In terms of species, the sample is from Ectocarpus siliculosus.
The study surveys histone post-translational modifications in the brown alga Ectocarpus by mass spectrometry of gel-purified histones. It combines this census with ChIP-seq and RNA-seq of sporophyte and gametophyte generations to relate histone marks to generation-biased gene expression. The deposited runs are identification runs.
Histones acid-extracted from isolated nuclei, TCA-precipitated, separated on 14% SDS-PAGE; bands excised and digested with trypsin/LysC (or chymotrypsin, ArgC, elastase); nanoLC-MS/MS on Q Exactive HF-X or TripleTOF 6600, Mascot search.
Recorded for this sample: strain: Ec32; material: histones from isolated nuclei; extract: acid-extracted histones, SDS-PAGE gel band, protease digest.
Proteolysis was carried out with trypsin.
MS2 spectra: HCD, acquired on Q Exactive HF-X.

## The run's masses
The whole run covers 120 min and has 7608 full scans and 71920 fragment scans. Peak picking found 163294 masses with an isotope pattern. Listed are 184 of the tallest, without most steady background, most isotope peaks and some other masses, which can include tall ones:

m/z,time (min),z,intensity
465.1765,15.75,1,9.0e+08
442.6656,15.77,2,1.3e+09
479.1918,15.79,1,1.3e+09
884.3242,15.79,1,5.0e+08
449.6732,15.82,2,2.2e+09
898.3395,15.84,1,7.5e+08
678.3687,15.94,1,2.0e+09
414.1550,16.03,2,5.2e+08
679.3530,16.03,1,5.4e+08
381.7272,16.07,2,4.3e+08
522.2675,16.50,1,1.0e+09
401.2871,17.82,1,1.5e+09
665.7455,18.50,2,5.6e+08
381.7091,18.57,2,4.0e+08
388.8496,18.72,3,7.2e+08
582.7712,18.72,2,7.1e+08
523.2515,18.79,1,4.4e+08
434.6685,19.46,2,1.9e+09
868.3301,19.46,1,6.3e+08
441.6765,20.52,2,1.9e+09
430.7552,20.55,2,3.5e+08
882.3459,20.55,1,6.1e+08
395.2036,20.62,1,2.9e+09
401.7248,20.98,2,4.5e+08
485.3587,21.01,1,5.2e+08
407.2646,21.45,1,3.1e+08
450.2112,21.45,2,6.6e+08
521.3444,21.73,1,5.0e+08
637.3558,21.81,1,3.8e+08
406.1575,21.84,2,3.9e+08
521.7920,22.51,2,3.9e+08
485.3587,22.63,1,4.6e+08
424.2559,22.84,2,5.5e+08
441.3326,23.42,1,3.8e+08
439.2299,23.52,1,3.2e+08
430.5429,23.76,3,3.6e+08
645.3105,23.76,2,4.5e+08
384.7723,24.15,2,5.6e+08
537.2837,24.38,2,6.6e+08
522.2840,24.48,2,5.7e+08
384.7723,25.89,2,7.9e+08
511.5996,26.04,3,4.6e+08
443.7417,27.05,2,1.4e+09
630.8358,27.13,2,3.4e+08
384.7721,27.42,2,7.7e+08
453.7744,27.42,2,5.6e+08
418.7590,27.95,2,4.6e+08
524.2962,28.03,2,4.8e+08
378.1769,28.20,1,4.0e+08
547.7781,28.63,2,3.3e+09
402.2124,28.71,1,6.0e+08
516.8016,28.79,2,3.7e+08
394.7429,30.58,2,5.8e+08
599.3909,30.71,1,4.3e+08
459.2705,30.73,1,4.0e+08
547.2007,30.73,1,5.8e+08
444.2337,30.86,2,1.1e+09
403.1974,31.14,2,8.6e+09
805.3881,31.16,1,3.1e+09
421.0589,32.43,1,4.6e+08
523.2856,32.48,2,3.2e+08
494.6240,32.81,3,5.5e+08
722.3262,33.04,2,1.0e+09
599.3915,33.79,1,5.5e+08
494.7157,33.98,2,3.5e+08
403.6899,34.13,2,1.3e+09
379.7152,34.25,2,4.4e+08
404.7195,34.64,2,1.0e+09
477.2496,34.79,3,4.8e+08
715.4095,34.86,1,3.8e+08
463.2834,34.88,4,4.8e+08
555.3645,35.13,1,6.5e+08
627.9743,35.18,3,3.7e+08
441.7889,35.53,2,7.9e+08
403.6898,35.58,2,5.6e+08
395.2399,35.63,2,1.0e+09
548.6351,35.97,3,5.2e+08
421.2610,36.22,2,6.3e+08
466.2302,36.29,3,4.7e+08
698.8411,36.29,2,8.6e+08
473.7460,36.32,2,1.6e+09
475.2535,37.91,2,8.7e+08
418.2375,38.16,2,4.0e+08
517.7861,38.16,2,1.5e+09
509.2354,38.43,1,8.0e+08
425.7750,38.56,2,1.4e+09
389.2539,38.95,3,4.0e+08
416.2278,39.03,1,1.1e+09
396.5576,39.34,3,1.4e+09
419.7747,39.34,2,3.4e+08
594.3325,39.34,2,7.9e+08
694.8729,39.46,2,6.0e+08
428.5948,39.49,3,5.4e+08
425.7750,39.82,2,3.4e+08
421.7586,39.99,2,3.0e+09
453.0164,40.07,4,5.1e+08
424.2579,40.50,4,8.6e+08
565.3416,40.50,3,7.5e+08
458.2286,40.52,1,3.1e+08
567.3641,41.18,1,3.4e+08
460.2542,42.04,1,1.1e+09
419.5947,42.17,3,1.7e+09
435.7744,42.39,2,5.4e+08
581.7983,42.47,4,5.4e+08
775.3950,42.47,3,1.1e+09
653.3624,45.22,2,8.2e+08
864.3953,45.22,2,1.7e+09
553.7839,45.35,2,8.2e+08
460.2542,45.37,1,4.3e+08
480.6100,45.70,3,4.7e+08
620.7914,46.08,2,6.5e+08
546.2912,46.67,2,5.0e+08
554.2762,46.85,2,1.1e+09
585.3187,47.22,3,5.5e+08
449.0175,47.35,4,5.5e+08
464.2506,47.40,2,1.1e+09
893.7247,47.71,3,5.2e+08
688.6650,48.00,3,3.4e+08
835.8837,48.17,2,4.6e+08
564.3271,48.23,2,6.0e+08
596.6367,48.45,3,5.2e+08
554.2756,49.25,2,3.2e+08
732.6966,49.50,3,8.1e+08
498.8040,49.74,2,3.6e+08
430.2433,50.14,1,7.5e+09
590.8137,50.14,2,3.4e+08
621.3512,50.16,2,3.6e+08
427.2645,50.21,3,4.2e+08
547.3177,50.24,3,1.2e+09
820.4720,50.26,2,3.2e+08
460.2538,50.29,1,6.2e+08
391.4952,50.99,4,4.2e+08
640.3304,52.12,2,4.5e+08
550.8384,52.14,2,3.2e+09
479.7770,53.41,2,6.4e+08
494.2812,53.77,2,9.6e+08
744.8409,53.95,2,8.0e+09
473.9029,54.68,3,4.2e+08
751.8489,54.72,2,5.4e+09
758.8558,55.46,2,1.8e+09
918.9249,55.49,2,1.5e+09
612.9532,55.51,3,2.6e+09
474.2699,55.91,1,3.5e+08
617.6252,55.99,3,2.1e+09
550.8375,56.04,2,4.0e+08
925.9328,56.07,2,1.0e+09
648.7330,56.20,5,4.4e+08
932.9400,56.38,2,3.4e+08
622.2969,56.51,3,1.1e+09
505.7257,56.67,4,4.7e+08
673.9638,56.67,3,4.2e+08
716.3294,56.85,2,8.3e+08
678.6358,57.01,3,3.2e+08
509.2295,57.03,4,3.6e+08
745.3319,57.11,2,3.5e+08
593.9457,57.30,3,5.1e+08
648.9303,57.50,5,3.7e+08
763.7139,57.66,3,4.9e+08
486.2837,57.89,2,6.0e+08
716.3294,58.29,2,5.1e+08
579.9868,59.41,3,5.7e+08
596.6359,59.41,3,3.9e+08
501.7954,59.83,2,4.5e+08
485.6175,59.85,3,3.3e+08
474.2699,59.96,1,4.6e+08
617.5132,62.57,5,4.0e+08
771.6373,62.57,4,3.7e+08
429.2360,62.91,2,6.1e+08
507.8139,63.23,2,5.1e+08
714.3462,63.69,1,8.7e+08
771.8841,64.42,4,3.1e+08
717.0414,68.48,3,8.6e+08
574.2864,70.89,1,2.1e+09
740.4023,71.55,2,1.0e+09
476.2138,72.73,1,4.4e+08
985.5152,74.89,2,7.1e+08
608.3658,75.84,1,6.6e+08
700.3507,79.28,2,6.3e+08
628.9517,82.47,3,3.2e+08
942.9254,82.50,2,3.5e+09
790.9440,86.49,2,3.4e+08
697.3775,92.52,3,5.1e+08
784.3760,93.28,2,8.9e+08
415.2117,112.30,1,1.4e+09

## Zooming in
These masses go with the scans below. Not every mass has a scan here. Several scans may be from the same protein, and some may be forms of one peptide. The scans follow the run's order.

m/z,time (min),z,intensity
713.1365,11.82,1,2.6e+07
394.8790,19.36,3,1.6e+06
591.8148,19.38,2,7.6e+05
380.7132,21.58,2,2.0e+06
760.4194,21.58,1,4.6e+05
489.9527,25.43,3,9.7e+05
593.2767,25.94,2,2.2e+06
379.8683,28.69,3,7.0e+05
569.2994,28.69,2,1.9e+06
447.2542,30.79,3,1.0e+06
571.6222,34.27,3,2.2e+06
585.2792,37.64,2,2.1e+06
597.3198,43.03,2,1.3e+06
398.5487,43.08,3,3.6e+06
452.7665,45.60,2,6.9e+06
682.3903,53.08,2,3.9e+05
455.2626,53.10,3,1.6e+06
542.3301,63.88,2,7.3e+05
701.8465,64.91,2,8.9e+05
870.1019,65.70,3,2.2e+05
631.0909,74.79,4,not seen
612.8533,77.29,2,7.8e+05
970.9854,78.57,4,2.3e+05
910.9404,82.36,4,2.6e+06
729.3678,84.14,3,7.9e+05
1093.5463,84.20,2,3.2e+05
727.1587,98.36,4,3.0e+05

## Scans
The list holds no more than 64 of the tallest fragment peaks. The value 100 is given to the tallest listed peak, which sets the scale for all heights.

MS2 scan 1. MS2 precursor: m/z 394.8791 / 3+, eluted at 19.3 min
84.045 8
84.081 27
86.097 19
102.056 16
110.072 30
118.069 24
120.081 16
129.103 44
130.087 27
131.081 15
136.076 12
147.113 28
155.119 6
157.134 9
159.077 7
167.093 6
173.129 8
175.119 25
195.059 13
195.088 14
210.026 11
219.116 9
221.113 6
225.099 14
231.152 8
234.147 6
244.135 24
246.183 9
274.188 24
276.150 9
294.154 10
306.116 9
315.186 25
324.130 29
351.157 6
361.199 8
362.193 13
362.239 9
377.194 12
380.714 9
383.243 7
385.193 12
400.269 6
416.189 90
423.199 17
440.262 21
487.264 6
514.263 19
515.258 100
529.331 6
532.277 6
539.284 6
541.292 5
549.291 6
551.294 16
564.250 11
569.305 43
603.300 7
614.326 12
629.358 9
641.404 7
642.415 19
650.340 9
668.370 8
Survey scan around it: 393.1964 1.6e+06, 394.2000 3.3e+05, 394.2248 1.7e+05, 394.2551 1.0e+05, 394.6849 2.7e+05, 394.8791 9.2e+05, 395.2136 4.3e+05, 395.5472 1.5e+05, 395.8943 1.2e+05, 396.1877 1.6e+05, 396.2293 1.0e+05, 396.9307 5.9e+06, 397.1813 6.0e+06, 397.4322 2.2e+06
Top candidate: SRGDVVEGHVK (prob. 99%)
Protein: Plastid ribosomal protein S1 (rps1, D7FRA4)
Fragment assignments:
84.045 → E-18 immonium
84.081 → K-17 immonium
102.056 → E immonium
110.072 → H immonium
129.103 → y1-18
130.087 → y1-17
147.113 → y1
246.183 → y2
276.150 → y5-18^2+
294.154 → internal-GHV
324.130 → internal-EGH
383.243 → y3
416.189 → b4
423.199 → internal-VEGH
440.262 → y4
487.264 → a5
515.258 → b5
551.294 → y5-18
569.305 → y5
614.326 → b6
668.370 → y6

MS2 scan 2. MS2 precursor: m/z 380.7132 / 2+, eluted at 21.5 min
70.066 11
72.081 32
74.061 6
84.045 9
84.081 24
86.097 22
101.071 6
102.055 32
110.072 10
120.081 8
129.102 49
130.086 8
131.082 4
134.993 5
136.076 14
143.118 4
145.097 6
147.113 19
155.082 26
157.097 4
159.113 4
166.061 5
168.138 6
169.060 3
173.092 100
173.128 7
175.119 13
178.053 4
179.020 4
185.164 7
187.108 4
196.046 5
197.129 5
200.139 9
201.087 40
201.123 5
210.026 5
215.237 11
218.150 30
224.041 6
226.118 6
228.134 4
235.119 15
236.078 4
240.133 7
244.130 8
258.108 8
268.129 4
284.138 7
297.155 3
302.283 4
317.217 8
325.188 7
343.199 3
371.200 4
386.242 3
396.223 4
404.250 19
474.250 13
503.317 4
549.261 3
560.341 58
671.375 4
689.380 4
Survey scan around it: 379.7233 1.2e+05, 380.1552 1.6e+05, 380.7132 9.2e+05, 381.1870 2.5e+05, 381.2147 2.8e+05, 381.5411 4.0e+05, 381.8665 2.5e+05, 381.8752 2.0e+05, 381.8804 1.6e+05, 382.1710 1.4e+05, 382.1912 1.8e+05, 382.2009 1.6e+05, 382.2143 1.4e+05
Top candidate: AEGVSVAK (prob. 99%)
Protein: 1,4-dihydroxy-2-naphthoate octaprenyltransferase (Esi_0109_0085, D7FHN3)
Fragment assignments:
72.081 → V immonium
84.045 → E-18 immonium
84.081 → K-17 immonium
102.055 → E immonium
129.102 → y1-18
130.086 → y1-17
147.113 → y1
157.097 → internal-GV
159.113 → internal-VS-28
173.092 → a2
187.108 → internal-VS
200.139 → y2-18
201.087 → b2
201.123 → y2-17
218.150 → y2
226.118 → internal-GVS-18
244.130 → internal-GVS
258.108 → b3
317.217 → y3
343.199 → internal-GVSV
386.242 → y4-18
404.250 → y4
503.317 → y5
560.341 → y6
671.375 → y7-18
689.380 → y7

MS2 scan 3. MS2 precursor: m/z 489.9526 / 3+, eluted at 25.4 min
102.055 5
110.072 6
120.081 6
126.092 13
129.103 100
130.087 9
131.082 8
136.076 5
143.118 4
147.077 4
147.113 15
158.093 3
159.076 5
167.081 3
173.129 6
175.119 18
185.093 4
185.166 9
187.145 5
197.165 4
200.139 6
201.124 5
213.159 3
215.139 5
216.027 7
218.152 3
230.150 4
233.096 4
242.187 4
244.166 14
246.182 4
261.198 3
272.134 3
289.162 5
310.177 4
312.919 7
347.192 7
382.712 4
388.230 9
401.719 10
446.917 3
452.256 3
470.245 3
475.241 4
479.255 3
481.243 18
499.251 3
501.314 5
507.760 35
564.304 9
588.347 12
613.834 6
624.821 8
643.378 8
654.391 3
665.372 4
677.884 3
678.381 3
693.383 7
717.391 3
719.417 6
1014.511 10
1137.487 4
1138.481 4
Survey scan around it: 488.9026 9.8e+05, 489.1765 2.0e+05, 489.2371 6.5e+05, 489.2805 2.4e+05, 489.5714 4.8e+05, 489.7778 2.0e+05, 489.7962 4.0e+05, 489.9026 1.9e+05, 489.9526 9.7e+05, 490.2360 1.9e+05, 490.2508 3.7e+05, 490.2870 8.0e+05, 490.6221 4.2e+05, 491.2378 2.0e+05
Top candidate: IKVIPDHAQYRK (prob. 98%)
Protein: NADH dehydrogenase (Ubiquinone) (NDA, D7FTF5)
Fragment assignments:
110.072 → H immonium
129.103 → y1-18
130.087 → y1-17
136.076 → Y immonium
147.113 → y1
242.187 → b2
401.719 → y6^2+
452.256 → y11^3+
499.251 → y8-17^2+
507.760 → y8^2+
564.304 → y9^2+
613.834 → y10^2+
665.372 → y5
677.884 → y11^2+
678.381 → y11^2+ isotope
1014.511 → y8

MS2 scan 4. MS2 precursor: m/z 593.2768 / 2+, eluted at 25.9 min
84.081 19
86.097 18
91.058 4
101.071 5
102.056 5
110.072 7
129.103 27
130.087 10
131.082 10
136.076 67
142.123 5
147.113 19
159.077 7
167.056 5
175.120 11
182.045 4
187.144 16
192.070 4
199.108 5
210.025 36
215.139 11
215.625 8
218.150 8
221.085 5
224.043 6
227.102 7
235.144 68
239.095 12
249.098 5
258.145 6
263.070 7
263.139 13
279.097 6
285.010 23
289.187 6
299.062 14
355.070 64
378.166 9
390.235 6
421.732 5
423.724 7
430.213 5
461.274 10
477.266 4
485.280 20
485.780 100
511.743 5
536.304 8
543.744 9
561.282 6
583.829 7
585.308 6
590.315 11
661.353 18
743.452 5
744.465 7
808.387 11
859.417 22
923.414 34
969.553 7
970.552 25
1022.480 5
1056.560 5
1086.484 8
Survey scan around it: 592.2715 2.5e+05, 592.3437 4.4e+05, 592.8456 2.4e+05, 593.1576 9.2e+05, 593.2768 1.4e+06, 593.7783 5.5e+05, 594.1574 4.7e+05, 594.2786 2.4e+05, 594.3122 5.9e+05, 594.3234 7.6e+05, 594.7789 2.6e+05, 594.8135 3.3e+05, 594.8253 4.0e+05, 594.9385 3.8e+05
Top candidate: VYDM(ox)AEATAAK (prob. 99%)
Protein: Plastid ribosomal protein S1 (rps1, D7FRA4)
Fragment assignments:
84.081 → K-17 immonium
102.056 → E immonium
129.103 → y1-18
130.087 → y1-17
136.076 → Y immonium
147.113 → y1
218.150 → y2
235.144 → a2
263.139 → b2
289.187 → y3
378.166 → b3
390.235 → y4
461.274 → y5
511.743 → y10-64^2+
543.744 → y10^2+
590.315 → y6
661.353 → y7
808.387 → y8
859.417 → y9-64
923.414 → y9
1022.480 → y10-64
1086.484 → y10

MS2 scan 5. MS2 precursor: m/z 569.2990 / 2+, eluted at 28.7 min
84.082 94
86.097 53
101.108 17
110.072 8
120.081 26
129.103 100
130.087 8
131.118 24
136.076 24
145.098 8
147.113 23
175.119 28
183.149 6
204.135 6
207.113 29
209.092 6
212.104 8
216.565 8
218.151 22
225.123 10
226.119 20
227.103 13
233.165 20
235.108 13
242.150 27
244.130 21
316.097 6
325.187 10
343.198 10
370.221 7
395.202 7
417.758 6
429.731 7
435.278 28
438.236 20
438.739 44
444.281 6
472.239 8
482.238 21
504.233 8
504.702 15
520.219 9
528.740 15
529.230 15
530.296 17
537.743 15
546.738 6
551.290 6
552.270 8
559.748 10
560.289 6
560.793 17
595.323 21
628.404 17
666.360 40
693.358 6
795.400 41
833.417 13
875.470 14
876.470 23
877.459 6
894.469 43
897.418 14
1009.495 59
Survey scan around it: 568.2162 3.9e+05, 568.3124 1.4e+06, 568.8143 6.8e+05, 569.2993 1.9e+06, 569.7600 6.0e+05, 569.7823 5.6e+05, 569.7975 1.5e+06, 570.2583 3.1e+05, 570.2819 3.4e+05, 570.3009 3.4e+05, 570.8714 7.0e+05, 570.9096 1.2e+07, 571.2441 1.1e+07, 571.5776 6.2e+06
Top candidate: KDVEAISGYR (prob. 99%)
Protein: NADH dehydrogenase (Ubiquinone) (NDA, D7FTF5)
Fragment assignments:
84.082 → K-17 immonium
86.097 → L/I immonium
101.108 → a1
136.076 → Y immonium
175.119 → y1
226.119 → b2-18
227.103 → b2-17
244.130 → b2
325.187 → b3-18
343.198 → b3
395.202 → y3
472.239 → b4
482.238 → y4
560.289 → precursor-18^2+
595.323 → y5
666.360 → y6
795.400 → y7
894.469 → y8
1009.495 → y9

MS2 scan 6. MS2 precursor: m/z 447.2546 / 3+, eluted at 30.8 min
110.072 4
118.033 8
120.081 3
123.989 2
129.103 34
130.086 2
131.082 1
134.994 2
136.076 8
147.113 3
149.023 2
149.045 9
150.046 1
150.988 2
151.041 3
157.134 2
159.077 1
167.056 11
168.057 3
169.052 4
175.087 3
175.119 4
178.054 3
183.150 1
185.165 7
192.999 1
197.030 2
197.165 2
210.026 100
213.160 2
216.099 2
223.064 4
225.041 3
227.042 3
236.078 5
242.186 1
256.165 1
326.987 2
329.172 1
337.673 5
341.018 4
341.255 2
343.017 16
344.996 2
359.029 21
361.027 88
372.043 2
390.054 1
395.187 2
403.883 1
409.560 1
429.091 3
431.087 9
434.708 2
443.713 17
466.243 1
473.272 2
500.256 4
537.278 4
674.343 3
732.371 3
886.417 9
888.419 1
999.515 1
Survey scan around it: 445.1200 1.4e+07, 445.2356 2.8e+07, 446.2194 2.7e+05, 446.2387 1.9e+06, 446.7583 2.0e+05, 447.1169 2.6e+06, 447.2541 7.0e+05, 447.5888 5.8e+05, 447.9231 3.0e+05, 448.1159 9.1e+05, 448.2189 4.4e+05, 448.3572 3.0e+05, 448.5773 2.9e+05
Against scan 3, this peptide measures about 128.09 Da lighter. Recurring here: that scan's b2. Shifted by that mass, divided by the ion's charge: that scan's y5 to 537.278 (y4 here), y6^2+ to 337.673 (y5^2+ here), y8 to 886.417 (y7 here), y8^2+ to 443.713 (y7^2+ here), y9^2+ to 500.256 (y8^2+ here).
Top candidate: IKVIPDHAQYR (prob. 90%)
Protein: NADH dehydrogenase (Ubiquinone) (NDA, D7FTF5)
Fragment assignments:
110.072 → H immonium
136.076 → Y immonium
175.119 → y1
242.186 → b2
337.673 → y5^2+
341.255 → b3
395.187 → y6^2+
409.560 → y10^3+
434.708 → y7-18^2+
443.713 → y7^2+
466.243 → y3
500.256 → y8^2+
537.278 → y4
674.343 → y5
886.417 → y7
999.515 → y8

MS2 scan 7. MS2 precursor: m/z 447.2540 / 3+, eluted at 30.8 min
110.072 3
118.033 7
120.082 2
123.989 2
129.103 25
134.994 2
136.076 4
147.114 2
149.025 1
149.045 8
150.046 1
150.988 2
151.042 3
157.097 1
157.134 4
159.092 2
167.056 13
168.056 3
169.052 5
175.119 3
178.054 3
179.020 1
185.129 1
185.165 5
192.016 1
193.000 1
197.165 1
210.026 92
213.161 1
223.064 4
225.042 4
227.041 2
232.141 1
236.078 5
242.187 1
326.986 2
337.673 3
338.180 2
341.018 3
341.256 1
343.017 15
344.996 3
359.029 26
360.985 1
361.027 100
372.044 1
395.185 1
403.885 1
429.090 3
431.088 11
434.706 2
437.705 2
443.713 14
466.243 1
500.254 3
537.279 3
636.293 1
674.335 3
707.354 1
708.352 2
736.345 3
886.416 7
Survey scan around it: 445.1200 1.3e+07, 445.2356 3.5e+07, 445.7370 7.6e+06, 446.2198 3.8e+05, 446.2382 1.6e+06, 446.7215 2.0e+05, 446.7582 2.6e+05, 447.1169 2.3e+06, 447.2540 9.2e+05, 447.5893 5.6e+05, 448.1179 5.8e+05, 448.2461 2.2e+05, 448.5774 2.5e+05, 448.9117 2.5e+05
Same precursor as scan 6 and at about the same time. Shared peaks include scan 6's y3, y4, y5, y5^2+, y6^2+, y7, y7^2+ and y8^2+.
Top candidate: IKVIPDHAQYR (prob. 90%)
Protein: NADH dehydrogenase (Ubiquinone) (NDA, D7FTF5)
Fragment assignments:
110.072 → H immonium
136.076 → Y immonium
175.119 → y1
242.187 → b2
337.673 → y5^2+
338.180 → y2
341.256 → b3
395.185 → y6^2+
434.706 → y7-18^2+
443.713 → y7^2+
466.243 → y3
500.254 → y8^2+
537.279 → y4
674.335 → y5
886.416 → y7

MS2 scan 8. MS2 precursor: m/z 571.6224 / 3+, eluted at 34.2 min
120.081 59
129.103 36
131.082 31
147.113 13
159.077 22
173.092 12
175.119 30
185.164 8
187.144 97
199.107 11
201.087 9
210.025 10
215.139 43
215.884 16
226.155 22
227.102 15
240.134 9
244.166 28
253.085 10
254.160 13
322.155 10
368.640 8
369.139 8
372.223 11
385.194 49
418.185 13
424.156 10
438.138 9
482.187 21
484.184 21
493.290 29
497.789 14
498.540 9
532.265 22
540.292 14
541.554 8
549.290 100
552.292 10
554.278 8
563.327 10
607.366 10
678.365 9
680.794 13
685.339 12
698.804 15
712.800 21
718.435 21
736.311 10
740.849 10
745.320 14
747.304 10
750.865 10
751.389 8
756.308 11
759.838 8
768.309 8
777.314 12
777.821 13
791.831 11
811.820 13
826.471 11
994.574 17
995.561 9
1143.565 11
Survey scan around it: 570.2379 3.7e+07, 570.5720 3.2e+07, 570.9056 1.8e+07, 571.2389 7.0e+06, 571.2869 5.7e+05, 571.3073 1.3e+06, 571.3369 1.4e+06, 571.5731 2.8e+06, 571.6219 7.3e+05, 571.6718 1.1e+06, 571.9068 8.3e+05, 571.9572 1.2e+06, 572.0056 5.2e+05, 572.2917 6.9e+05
Top candidate: TLEPEPGDM(ox)IKNPQK (prob. 90%)
Protein: Plastid ribosomal protein S1 (rps1, D7FRA4)
Fragment assignments:
129.103 → y1-18
147.113 → y1
187.144 → a2
215.139 → b2
372.223 → y3
685.339 → y12^2+
740.849 → y13-18^2+
1143.565 → y10

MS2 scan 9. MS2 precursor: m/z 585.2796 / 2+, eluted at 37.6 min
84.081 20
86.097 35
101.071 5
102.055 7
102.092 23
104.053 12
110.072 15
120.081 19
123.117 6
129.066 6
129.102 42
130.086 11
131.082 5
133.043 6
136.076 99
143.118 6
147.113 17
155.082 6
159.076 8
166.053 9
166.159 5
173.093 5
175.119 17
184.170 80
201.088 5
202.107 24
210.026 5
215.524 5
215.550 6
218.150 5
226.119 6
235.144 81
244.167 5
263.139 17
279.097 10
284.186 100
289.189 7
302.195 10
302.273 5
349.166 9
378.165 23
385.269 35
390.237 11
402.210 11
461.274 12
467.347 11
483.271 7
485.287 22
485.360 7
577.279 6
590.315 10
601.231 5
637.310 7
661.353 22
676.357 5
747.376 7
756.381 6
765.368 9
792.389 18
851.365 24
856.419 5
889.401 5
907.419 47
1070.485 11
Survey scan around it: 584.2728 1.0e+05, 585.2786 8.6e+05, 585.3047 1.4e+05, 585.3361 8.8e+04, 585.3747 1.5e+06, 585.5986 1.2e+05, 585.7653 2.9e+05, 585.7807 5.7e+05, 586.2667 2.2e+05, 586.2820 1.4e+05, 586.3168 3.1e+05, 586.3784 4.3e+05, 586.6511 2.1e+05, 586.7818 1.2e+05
Against scan 4, this peptide measures about 15.99 Da lighter. Recurring here: scan 4's b3, y1, y2, y3, y4, y5, y6 and y7. Shifted by that mass: scan 4's y8 to 792.389, y9 to 907.419, y10 to 1070.485.
Top candidate: VYDMAEATAAK (prob. 99%)
Protein: Plastid ribosomal protein S1 (rps1, D7FRA4)
Fragment assignments:
84.081 → K-17 immonium
102.055 → E immonium
104.053 → M immonium
129.102 → y1-18
130.086 → y1-17
136.076 → Y immonium
147.113 → y1
218.150 → y2
235.144 → a2
263.139 → b2
289.189 → y3
378.165 → b3
390.237 → y4
461.274 → y5
590.315 → y6
661.353 → y7
792.389 → y8
889.401 → y9-18
907.419 → y9
1070.485 → y10

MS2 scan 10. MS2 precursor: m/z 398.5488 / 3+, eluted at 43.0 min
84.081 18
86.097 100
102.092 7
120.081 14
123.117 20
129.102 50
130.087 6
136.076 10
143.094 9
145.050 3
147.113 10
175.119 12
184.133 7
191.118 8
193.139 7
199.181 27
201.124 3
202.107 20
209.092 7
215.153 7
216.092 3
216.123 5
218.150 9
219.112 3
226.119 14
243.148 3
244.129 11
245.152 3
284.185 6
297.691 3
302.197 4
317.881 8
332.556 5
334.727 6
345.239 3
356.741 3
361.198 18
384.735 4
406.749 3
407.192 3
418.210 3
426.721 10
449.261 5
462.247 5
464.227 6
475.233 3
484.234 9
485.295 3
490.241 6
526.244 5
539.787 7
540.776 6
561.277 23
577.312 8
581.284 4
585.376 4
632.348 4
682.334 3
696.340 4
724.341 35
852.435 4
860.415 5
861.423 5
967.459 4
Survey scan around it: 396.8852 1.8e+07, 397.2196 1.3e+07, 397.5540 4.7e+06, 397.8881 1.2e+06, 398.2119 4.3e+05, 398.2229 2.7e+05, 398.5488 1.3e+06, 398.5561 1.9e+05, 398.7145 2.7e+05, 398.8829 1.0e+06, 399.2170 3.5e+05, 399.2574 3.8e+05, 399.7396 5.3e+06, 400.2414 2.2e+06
Top candidate: LIDKYAEWR (prob. 99%)
Protein: NADH dehydrogenase (Ubiquinone) (NDA, D7FTF5)
Fragment assignments:
84.081 → K-17 immonium
86.097 → L/I immonium
136.076 → Y immonium
175.119 → y1
199.181 → a2
244.129 → internal-DK
361.198 → y2
407.192 → internal-DKY
418.210 → y6-17^2+
426.721 → y6^2+
475.233 → y7-18^2+
484.234 → y7^2+
490.241 → y3
540.776 → y8^2+
561.277 → y4
724.341 → y5
852.435 → y6
967.459 → y7

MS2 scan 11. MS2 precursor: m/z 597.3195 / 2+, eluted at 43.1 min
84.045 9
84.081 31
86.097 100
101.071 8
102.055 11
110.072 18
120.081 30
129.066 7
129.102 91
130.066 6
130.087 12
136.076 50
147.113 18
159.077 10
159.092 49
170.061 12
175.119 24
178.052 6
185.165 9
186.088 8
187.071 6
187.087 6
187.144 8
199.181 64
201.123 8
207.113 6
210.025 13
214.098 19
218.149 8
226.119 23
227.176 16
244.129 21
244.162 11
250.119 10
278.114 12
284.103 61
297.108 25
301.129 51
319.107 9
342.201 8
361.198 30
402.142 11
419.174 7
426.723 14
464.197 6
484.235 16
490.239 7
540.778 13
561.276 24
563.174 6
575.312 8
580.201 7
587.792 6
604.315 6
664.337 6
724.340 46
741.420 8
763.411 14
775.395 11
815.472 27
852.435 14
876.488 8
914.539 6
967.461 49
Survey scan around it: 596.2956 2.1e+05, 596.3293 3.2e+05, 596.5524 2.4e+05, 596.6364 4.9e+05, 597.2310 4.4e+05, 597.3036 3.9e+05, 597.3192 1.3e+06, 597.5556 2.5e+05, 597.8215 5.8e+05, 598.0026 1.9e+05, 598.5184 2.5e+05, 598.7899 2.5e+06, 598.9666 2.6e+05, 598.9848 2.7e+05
The same neutral mass as scan 10, in a different charge state and at about the same time. The peaks in common include scan 10's y3, y4, y5, y6, y6^2+, y7, y7^2+ and y8^2+.
Top candidate: LIDKYAEWR (prob. 99%)
Protein: NADH dehydrogenase (Ubiquinone) (NDA, D7FTF5)
Fragment assignments:
84.045 → E-18 immonium
84.081 → K-17 immonium
86.097 → L/I immonium
102.055 → E immonium
136.076 → Y immonium
159.092 → W immonium
175.119 → y1
199.181 → a2
227.176 → b2
244.129 → internal-DK
342.201 → b3
361.198 → y2
426.723 → y6^2+
484.235 → y7^2+
490.239 → y3
540.778 → y8^2+
561.276 → y4
724.340 → y5
852.435 → y6
967.461 → y7

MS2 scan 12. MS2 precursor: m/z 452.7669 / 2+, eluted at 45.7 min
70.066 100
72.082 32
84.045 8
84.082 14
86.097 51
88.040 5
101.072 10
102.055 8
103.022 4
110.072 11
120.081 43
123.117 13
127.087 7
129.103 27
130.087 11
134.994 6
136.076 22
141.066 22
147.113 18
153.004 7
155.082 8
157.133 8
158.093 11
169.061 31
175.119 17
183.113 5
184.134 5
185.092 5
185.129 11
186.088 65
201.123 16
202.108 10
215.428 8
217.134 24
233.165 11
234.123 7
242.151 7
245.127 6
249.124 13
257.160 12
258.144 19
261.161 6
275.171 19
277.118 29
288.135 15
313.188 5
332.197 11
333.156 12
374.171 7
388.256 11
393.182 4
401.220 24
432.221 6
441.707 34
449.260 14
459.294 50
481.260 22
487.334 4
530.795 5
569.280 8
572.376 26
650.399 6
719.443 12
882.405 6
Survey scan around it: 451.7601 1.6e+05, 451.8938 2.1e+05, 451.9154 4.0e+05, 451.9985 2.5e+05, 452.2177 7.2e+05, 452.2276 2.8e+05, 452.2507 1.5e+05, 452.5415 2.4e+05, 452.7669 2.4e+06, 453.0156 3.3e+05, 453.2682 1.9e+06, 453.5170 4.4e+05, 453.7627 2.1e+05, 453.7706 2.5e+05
Top candidate: ANFIALQK (prob. 99%)
Protein: NADH dehydrogenase (Ubiquinone) (NDA, D7FTF5)
Fragment assignments:
84.045 → Q-17 immonium
84.082 → K-17 immonium
86.097 → L/I immonium
101.072 → Q immonium
120.081 → F immonium
129.103 → y1-18
130.087 → y1-17
147.113 → y1
158.093 → a2
169.061 → b2-17
186.088 → b2
257.160 → y2-18
258.144 → y2-17
275.171 → y2
313.188 → internal-ALQ
332.197 → internal-FIA
333.156 → b3
388.256 → y3
459.294 → y4
572.376 → y5
719.443 → y6

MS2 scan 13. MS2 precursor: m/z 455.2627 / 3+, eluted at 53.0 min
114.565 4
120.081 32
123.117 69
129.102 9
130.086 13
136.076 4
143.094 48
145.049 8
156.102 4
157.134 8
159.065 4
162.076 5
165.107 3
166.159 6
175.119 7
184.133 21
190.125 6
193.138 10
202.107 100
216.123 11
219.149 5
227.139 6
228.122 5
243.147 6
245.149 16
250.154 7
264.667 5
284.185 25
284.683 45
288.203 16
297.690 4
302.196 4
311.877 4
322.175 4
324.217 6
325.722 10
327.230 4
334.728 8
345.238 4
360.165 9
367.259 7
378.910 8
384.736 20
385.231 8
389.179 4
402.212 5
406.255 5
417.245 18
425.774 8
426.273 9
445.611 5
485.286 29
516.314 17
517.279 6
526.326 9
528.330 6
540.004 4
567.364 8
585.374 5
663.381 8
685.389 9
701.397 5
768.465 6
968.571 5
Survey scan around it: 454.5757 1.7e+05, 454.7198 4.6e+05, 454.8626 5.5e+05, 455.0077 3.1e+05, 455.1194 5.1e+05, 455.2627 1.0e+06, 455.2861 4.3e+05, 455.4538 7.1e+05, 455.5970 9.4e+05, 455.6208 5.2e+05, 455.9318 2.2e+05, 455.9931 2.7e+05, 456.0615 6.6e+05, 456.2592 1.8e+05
Top candidate: AIKPYGAFVEIR (prob. 90%)
Protein: Plastid ribosomal protein S1 (rps1, D7FRA4)
Fragment assignments:
120.081 → F immonium
136.076 → Y immonium
157.134 → a2
175.119 → y1
288.203 → y2
417.245 → y3
516.314 → y4
517.279 → y9-18^2+
663.381 → y5
701.397 → b7

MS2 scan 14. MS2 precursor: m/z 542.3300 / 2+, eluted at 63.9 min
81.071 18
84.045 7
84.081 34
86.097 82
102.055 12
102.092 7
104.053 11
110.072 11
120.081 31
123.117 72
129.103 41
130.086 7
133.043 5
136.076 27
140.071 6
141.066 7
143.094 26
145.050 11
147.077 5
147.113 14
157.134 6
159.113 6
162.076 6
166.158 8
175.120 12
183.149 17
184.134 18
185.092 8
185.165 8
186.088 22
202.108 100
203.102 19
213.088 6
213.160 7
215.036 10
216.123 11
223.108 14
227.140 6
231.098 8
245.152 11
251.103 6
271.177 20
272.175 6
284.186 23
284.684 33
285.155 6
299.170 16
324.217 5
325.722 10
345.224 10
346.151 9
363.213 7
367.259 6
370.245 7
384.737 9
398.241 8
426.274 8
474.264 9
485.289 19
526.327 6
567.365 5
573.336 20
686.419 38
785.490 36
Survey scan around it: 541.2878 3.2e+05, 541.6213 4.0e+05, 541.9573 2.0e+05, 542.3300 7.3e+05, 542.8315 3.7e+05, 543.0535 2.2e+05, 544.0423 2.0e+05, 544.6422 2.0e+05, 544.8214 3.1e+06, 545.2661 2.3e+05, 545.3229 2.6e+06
Top candidate: GGAIVLVEGLR (prob. 99%)
Protein: Plastid ribosomal protein S1 (rps1, D7FRA4)
Fragment assignments:
84.045 → E-18 immonium
86.097 → L/I immonium
102.055 → E immonium
175.120 → y1
186.088 → b3
271.177 → y2-17
299.170 → b4
345.224 → y3
370.245 → a5
384.737 → y7-17^2+
398.241 → b5
474.264 → y4
573.336 → y5
686.419 → y6
785.490 → y7

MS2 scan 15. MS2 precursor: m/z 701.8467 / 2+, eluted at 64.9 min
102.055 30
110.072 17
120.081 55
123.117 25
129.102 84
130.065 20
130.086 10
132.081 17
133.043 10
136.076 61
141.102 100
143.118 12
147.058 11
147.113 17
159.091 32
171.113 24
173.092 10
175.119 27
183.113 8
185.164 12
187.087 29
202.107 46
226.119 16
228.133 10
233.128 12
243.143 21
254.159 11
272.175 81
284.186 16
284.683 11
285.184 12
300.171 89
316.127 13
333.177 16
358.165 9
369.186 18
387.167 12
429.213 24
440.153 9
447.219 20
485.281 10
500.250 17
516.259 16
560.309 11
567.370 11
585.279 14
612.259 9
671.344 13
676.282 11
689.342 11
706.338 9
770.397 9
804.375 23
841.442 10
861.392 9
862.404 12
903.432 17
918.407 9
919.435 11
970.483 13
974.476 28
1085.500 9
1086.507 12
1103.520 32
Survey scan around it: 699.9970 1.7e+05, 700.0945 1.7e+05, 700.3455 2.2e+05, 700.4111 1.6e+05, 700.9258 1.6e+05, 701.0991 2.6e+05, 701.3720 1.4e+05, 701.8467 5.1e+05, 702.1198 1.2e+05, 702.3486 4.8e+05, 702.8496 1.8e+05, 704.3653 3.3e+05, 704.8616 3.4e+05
Top candidate: LWEAVDELNKAD (prob. 99%)
Protein: NADH dehydrogenase (Ubiquinone) (NDA, D7FTF5)
Fragment assignments:
102.055 → E immonium
159.091 → W immonium
272.175 → a2
300.171 → b2
333.177 → y3
387.167 → internal-WEA
429.213 → b3
447.219 → y4
500.250 → b4
560.309 → y5
671.344 → y6-18
689.342 → y6
804.375 → y7
903.432 → y8
974.476 → y9
1085.500 → y10-18
1086.507 → y10-18 isotope
1103.520 → y10

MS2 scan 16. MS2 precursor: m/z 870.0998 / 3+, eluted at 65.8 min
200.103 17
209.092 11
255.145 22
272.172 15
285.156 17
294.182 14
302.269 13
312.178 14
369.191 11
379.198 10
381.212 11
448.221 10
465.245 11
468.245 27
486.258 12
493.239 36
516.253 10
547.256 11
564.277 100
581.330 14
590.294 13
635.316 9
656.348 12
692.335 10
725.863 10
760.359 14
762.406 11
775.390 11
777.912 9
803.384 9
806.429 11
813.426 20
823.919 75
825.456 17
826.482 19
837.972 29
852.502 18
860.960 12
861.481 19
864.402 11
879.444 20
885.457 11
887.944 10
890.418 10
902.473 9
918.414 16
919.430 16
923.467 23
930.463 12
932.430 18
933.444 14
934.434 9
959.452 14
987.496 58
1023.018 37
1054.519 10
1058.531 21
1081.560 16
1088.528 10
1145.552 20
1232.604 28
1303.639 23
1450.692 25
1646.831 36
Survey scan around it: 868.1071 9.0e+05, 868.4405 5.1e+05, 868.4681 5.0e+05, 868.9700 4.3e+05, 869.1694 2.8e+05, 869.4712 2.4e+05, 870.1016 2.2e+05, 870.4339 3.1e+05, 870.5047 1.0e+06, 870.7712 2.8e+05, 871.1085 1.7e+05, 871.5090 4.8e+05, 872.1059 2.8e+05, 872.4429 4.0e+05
Top candidate: (pyro)-QPIGNAAGAAQPVFASGGEFVSKEHR (prob. 99%)
Protein: phosphatidate cytidylyltransferase (Esi_0016_0173, D7FLN3)
Fragment assignments:
200.103 → internal-AQ
209.092 → b2
285.156 → internal-IGN
294.182 → a3
312.178 → y2
379.198 → b4
465.245 → a5
493.239 → b5
547.256 → b6-17
564.277 → b6
635.316 → b7
656.348 → y5
692.335 → b8
725.863 → y13^2+
775.390 → y14^2+
823.919 → y15^2+
879.444 → y16-17^2+
885.457 → y7-17
887.944 → y16^2+
923.467 → y17^2+
987.496 → y19^2+
1023.018 → y20^2+
1058.531 → y21^2+
1232.604 → y11
1303.639 → y12
1450.692 → y13
1646.831 → y15

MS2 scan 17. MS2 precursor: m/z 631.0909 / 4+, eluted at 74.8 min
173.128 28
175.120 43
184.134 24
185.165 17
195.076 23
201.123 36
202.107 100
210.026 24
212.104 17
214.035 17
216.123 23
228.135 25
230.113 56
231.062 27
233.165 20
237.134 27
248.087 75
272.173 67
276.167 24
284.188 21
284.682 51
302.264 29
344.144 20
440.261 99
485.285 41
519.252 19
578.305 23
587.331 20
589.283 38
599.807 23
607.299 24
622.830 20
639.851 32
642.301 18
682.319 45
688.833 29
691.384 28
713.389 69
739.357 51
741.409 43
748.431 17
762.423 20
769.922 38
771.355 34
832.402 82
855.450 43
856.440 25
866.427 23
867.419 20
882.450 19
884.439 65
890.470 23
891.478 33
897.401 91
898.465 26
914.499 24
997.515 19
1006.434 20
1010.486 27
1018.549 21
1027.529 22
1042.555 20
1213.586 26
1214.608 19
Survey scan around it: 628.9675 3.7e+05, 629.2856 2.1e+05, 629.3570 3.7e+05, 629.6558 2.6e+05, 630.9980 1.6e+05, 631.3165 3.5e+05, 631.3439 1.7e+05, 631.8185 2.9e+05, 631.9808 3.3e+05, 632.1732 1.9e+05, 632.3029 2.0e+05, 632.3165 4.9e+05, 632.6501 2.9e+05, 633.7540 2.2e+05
Top candidate: HVGDKDRPFLLFLQGGPGFPAPR (prob. 90%)
Protein: Proline iminopeptidase (Esi_0139_0013, D7FJZ2)
Fragment assignments:
175.120 → y1
212.104 → internal-GGP
237.134 → b2
272.173 → y2
440.261 → y4
587.331 → y5
639.851 → b11^2+
713.389 → b12^2+
741.409 → y7
762.423 → y21^3+
769.922 → b13^2+
855.450 → y9
882.450 → b16-17^2+

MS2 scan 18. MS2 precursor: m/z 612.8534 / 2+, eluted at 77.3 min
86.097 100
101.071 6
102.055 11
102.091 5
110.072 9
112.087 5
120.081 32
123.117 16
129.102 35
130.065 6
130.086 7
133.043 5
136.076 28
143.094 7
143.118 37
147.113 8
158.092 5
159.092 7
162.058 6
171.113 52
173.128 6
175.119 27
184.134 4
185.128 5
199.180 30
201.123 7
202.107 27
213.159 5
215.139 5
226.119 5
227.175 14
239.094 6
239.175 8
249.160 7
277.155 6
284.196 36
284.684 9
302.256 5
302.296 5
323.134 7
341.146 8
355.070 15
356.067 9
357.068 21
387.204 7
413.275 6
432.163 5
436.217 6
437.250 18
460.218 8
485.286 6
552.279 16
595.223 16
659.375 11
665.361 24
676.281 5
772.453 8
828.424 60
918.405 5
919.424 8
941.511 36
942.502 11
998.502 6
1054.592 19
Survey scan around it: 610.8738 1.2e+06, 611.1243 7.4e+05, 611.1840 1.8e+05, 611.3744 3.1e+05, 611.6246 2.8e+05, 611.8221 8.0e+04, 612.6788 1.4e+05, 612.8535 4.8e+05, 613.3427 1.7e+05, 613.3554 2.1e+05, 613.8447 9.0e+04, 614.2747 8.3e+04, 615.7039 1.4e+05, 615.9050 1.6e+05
Top candidate: AVLLYLDYVR (prob. 99%)
Protein: phosphatidate cytidylyltransferase (Esi_0016_0173, D7FLN3)
Fragment assignments:
86.097 → L/I immonium
112.087 → R-17 immonium
136.076 → Y immonium
143.118 → a2
158.092 → y1-17
171.113 → b2
175.119 → y1
199.180 → internal-LL-28
213.159 → internal-VL
227.175 → internal-LL
249.160 → internal-LY-28
277.155 → internal-LY
284.196 → b3
437.250 → y3
552.279 → y4
665.361 → y5
828.424 → y6
941.511 → y7
1054.592 → y8

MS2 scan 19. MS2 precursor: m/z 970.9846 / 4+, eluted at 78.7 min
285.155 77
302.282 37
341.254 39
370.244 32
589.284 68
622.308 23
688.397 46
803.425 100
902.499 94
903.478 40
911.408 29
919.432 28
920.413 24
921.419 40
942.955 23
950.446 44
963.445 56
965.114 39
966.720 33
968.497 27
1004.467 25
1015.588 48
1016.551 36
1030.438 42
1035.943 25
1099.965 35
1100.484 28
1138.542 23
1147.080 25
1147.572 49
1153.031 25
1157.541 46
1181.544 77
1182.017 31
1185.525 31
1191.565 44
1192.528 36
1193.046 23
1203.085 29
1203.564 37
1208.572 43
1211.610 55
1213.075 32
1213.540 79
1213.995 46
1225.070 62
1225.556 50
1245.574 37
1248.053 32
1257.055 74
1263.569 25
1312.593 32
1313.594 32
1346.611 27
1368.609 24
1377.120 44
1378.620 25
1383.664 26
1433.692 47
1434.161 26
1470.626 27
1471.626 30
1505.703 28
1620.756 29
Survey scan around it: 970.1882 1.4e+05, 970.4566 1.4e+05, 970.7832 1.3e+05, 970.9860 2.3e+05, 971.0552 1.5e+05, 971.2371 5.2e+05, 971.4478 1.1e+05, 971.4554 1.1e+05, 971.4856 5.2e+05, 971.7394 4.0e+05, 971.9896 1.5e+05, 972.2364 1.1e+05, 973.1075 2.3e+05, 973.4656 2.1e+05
Top candidate: LKVATETEDEETIEDEINHGQLEELLVDGKNELK (prob. 90%)
Protein: NADH dehydrogenase (Ubiquinone) (NDA, D7FTF5)
Fragment assignments:
341.254 → b3
688.397 → y6
803.425 → y7
902.499 → y8
966.720 → precursor-17^4+
968.497 → y17^2+
1015.588 → y9
1016.551 → y18-17^2+
1147.080 → y20^2+
1147.572 → y20^2+ isotope
1191.565 → b21^2+
1203.085 → y21-17^2+
1211.610 → y21^2+
1245.574 → b11
1312.593 → b23^2+
1346.611 → b12
1368.609 → b24-17^2+
1377.120 → b24^2+
1433.692 → b25^2+

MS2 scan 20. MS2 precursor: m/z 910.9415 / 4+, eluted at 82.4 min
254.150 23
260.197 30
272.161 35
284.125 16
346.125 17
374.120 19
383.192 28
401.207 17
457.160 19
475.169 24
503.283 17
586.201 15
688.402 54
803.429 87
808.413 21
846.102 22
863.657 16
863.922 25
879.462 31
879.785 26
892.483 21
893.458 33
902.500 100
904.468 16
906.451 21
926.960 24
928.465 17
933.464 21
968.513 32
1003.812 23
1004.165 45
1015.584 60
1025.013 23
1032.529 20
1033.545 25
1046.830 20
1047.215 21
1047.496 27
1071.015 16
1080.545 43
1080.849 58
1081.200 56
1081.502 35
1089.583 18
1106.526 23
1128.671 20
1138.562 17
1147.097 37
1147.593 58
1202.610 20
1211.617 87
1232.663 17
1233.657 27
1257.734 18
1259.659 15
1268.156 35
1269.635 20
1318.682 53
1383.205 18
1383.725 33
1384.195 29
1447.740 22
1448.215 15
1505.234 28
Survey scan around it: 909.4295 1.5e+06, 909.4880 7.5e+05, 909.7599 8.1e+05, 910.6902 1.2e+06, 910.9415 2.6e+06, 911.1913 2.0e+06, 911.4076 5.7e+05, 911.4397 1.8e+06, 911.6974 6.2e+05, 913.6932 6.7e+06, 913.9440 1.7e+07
Top candidate: VATETEDEETIEDEINHGQLEELLVDGKNELK selected as M+1 (prob. 99%)
Protein: NADH dehydrogenase (Ubiquinone) (NDA, D7FTF5)
Fragment assignments:
254.150 → b3-18
260.197 → y2
272.161 → b3
346.125 → internal-TED
374.120 → internal-EDE
383.192 → b4-18
401.207 → b4
475.169 → internal-ETED
503.283 → y4
688.402 → y6
803.429 → y7
879.462 → y23^3+
902.500 → y8
906.451 → precursor-17^4+
968.513 → y17^2+
1003.812 → y26^3+
1015.584 → y9
1046.830 → y27^3+
1089.583 → y19^2+
1128.671 → y10
1138.562 → y20-17^2+
1147.097 → y20^2+
1147.593 → y20^2+ isotope
1202.610 → y21-18^2+
1211.617 → y21^2+
1259.659 → y22-17^2+
1268.156 → y22^2+
1318.682 → y23^2+
1383.205 → y24^2+
1447.740 → y25^2+
1505.234 → y26^2+

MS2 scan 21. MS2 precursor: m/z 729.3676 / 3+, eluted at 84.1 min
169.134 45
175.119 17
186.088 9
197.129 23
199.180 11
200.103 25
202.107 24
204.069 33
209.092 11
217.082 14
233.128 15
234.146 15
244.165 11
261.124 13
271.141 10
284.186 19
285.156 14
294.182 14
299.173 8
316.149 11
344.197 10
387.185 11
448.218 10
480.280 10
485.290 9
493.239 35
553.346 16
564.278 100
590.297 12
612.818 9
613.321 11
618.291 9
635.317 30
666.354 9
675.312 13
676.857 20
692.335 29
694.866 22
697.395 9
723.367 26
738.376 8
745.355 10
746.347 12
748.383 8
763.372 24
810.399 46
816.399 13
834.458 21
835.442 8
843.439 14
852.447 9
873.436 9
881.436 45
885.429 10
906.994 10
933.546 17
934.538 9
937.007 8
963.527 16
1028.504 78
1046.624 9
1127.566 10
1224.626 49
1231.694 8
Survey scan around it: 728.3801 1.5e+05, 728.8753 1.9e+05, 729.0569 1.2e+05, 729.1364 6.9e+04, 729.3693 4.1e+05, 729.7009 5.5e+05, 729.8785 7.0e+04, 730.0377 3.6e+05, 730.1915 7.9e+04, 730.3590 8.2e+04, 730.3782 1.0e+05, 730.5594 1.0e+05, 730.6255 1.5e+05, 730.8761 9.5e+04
Compared with scan 16, this peptide measures about 422.20 Da lighter. Shared peaks include scan 16's b2, b5, b6, b7 and b8. Shifted by that mass: scan 16's y5 to 234.146 (y2 here), y11 to 810.399 (y8 here), y12 to 881.436 (y9 here), y13 to 1028.504 (y10 here), y15 to 1224.626 (y12 here).
Top candidate: (pyro)-QPIGNAAGAAQPVFASGGEFVSK (prob. 99%)
Protein: phosphatidate cytidylyltransferase (Esi_0016_0173, D7FLN3)
Fragment assignments:
169.134 → internal-PV-28
186.088 → internal-NA
197.129 → internal-PV
200.103 → internal-AQ
209.092 → b2
234.146 → y2
271.141 → internal-AAQ
285.156 → internal-IGN
294.182 → a3
344.197 → internal-PVF
480.280 → y4
493.239 → b5
564.278 → b6
612.818 → y12^2+
613.321 → y12^2+ isotope
618.291 → b7-17
635.317 → b7
666.354 → y6
675.312 → b8-17
692.335 → b8
723.367 → y7
745.355 → b9-18
746.347 → b9-17
763.372 → b9
810.399 → y8
816.399 → b10-18
881.436 → y9
1028.504 → y10
1127.566 → y11
1224.626 → y12

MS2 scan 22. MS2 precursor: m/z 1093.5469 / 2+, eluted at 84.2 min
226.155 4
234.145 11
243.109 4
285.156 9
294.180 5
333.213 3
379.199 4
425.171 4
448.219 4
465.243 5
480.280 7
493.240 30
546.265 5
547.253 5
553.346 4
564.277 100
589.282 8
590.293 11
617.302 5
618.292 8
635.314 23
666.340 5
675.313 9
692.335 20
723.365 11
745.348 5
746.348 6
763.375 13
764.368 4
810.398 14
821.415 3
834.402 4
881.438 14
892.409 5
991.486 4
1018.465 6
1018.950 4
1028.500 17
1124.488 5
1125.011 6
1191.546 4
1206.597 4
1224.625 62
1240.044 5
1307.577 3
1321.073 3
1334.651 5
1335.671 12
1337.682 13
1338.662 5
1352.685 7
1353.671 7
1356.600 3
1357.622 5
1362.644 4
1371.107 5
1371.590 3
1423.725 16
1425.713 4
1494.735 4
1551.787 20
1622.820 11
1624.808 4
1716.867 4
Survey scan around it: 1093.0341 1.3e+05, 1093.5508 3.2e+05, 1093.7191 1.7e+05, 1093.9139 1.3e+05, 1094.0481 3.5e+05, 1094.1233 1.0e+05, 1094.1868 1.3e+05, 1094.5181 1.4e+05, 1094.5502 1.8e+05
The same neutral mass as scan 21, at another charge and at about the same time. Recurring here: that scan's y2, y4, y6, y7, y8, y9, y10 and y12.
Top candidate: (pyro)-QPIGNAAGAAQPVFASGGEFVSK (prob. 99%)
Protein: phosphatidate cytidylyltransferase (Esi_0016_0173, D7FLN3)
Fragment assignments:
234.145 → y2
243.109 → internal-GNA
285.156 → internal-IGN
294.180 → a3
333.213 → y3
379.199 → b4
465.243 → a5
480.280 → y4
493.240 → b5
546.265 → b6-18
547.253 → b6-17
564.277 → b6
617.302 → b7-18
618.292 → b7-17
635.314 → b7
666.340 → y6
675.313 → b8-17
692.335 → b8
723.365 → y7
746.348 → b9-17
763.375 → b9
810.398 → y8
834.402 → b10
881.438 → y9
1028.500 → y10
1224.625 → y12
1335.671 → y13-17
1352.685 → y13
1423.725 → y14
1551.787 → y16
1622.820 → y17

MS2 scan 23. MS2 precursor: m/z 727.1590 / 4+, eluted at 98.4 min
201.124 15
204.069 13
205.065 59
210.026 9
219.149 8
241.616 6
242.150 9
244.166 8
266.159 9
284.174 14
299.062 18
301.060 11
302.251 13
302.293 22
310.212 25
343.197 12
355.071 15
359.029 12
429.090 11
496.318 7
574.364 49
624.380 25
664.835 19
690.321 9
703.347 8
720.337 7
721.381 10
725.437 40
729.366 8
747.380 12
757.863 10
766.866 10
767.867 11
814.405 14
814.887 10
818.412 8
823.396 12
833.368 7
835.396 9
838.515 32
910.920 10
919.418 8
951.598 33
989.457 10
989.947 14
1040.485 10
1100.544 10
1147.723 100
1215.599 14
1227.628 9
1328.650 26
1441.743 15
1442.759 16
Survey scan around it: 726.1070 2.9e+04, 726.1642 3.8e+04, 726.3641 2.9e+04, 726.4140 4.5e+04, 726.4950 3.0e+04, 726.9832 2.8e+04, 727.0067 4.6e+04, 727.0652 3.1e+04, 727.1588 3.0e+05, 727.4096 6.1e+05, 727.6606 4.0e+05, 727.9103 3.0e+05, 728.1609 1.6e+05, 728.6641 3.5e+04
Top candidate: GM(ox)LTATRPWSWTAGIIPVLLTGALVHK (prob. 90%)
Protein: 1,4-dihydroxy-2-naphthoate octaprenyltransferase (Esi_0109_0085, D7FHN3)
Fragment assignments:
205.065 → b2
242.150 → internal-AGI
266.159 → y2-18
284.174 → y2
310.212 → internal-IPV
343.197 → internal-TAGI
496.318 → y4
574.364 → y11^2+
624.380 → y6
725.437 → y7
729.366 → b7-18
747.380 → b7
757.863 → b14-18^2+
766.866 → b14^2+
814.405 → b15-18^2+
814.887 → b15-17^2+
823.396 → b15^2+
838.515 → y8
951.598 → y9
1147.723 → y11

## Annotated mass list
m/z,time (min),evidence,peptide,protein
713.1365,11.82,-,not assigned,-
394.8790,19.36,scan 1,SRGDVVEGHVK,rps1
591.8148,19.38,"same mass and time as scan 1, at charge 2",SRGDVVEGHVK,rps1
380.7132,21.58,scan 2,AEGVSVAK,"1,4-dihydroxy-2-naphthoate octaprenyltransferase (D7FHN3)"
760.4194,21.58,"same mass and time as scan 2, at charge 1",AEGVSVAK,"1,4-dihydroxy-2-naphthoate octaprenyltransferase (D7FHN3)"
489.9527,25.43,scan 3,IKVIPDHAQYRK,NDA
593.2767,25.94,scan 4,VYDM(ox)AEATAAK,rps1
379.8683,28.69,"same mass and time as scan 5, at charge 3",KDVEAISGYR,NDA
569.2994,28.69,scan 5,KDVEAISGYR,NDA
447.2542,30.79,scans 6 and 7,IKVIPDHAQYR,NDA
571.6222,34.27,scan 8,TLEPEPGDM(ox)IKNPQK,rps1
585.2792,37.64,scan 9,VYDMAEATAAK,rps1
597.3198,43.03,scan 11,LIDKYAEWR,NDA
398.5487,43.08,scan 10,LIDKYAEWR,NDA
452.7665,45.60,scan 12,ANFIALQK,NDA
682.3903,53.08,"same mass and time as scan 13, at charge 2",AIKPYGAFVEIR,rps1
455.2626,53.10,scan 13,AIKPYGAFVEIR,rps1
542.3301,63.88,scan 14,GGAIVLVEGLR,rps1
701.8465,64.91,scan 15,LWEAVDELNKAD,NDA
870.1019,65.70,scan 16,(pyro)-QPIGNAAGAAQPVFASGGEFVSKEHR,phosphatidate cytidylyltransferase (D7FLN3)
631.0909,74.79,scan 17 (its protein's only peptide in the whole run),HVGDKDRPFLLFLQGGPGFPAPR,Proline iminopeptidase (D7FJZ2) (rests on one peptide)
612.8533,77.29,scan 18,AVLLYLDYVR,phosphatidate cytidylyltransferase (D7FLN3)
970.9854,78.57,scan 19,LKVATETEDEETIEDEINHGQLEELLVDGKNELK,NDA
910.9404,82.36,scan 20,VATETEDEETIEDEINHGQLEELLVDGKNELK selected as M+1,NDA
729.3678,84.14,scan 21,(pyro)-QPIGNAAGAAQPVFASGGEFVSK,phosphatidate cytidylyltransferase (D7FLN3)
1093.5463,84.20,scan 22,(pyro)-QPIGNAAGAAQPVFASGGEFVSK,phosphatidate cytidylyltransferase (D7FLN3)
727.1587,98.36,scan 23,GM(ox)LTATRPWSWTAGIIPVLLTGALVHK,"1,4-dihydroxy-2-naphthoate octaprenyltransferase (D7FHN3)"

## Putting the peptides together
- Scans 1, 4, 8, 9, 13 and 14: 5 peptides of Plastid ribosomal protein S1 (rps1, D7FRA4). These scans cover residues 223-233, 286-308 and 357-382 of its 441 residues.
- Scans 2 and 23: 2 peptides of 1,4-dihydroxy-2-naphthoate octaprenyltransferase (Esi_0109_0085, D7FHN3). These scans cover residues 5-39 of its 290 residues.
- Scans 3, 5, 6, 7, 10, 11, 12, 15, 19 and 20: 8 peptides of NADH dehydrogenase (Ubiquinone) (NDA, D7FTF5). These scans cover residues 31-38 and 44-119 of its 125 residues.
- Scans 16, 18, 21 and 22: 3 peptides of phosphatidate cytidylyltransferase (Esi_0016_0173, D7FLN3). These scans cover residues 58-83 and 90-99 of its 503 residues.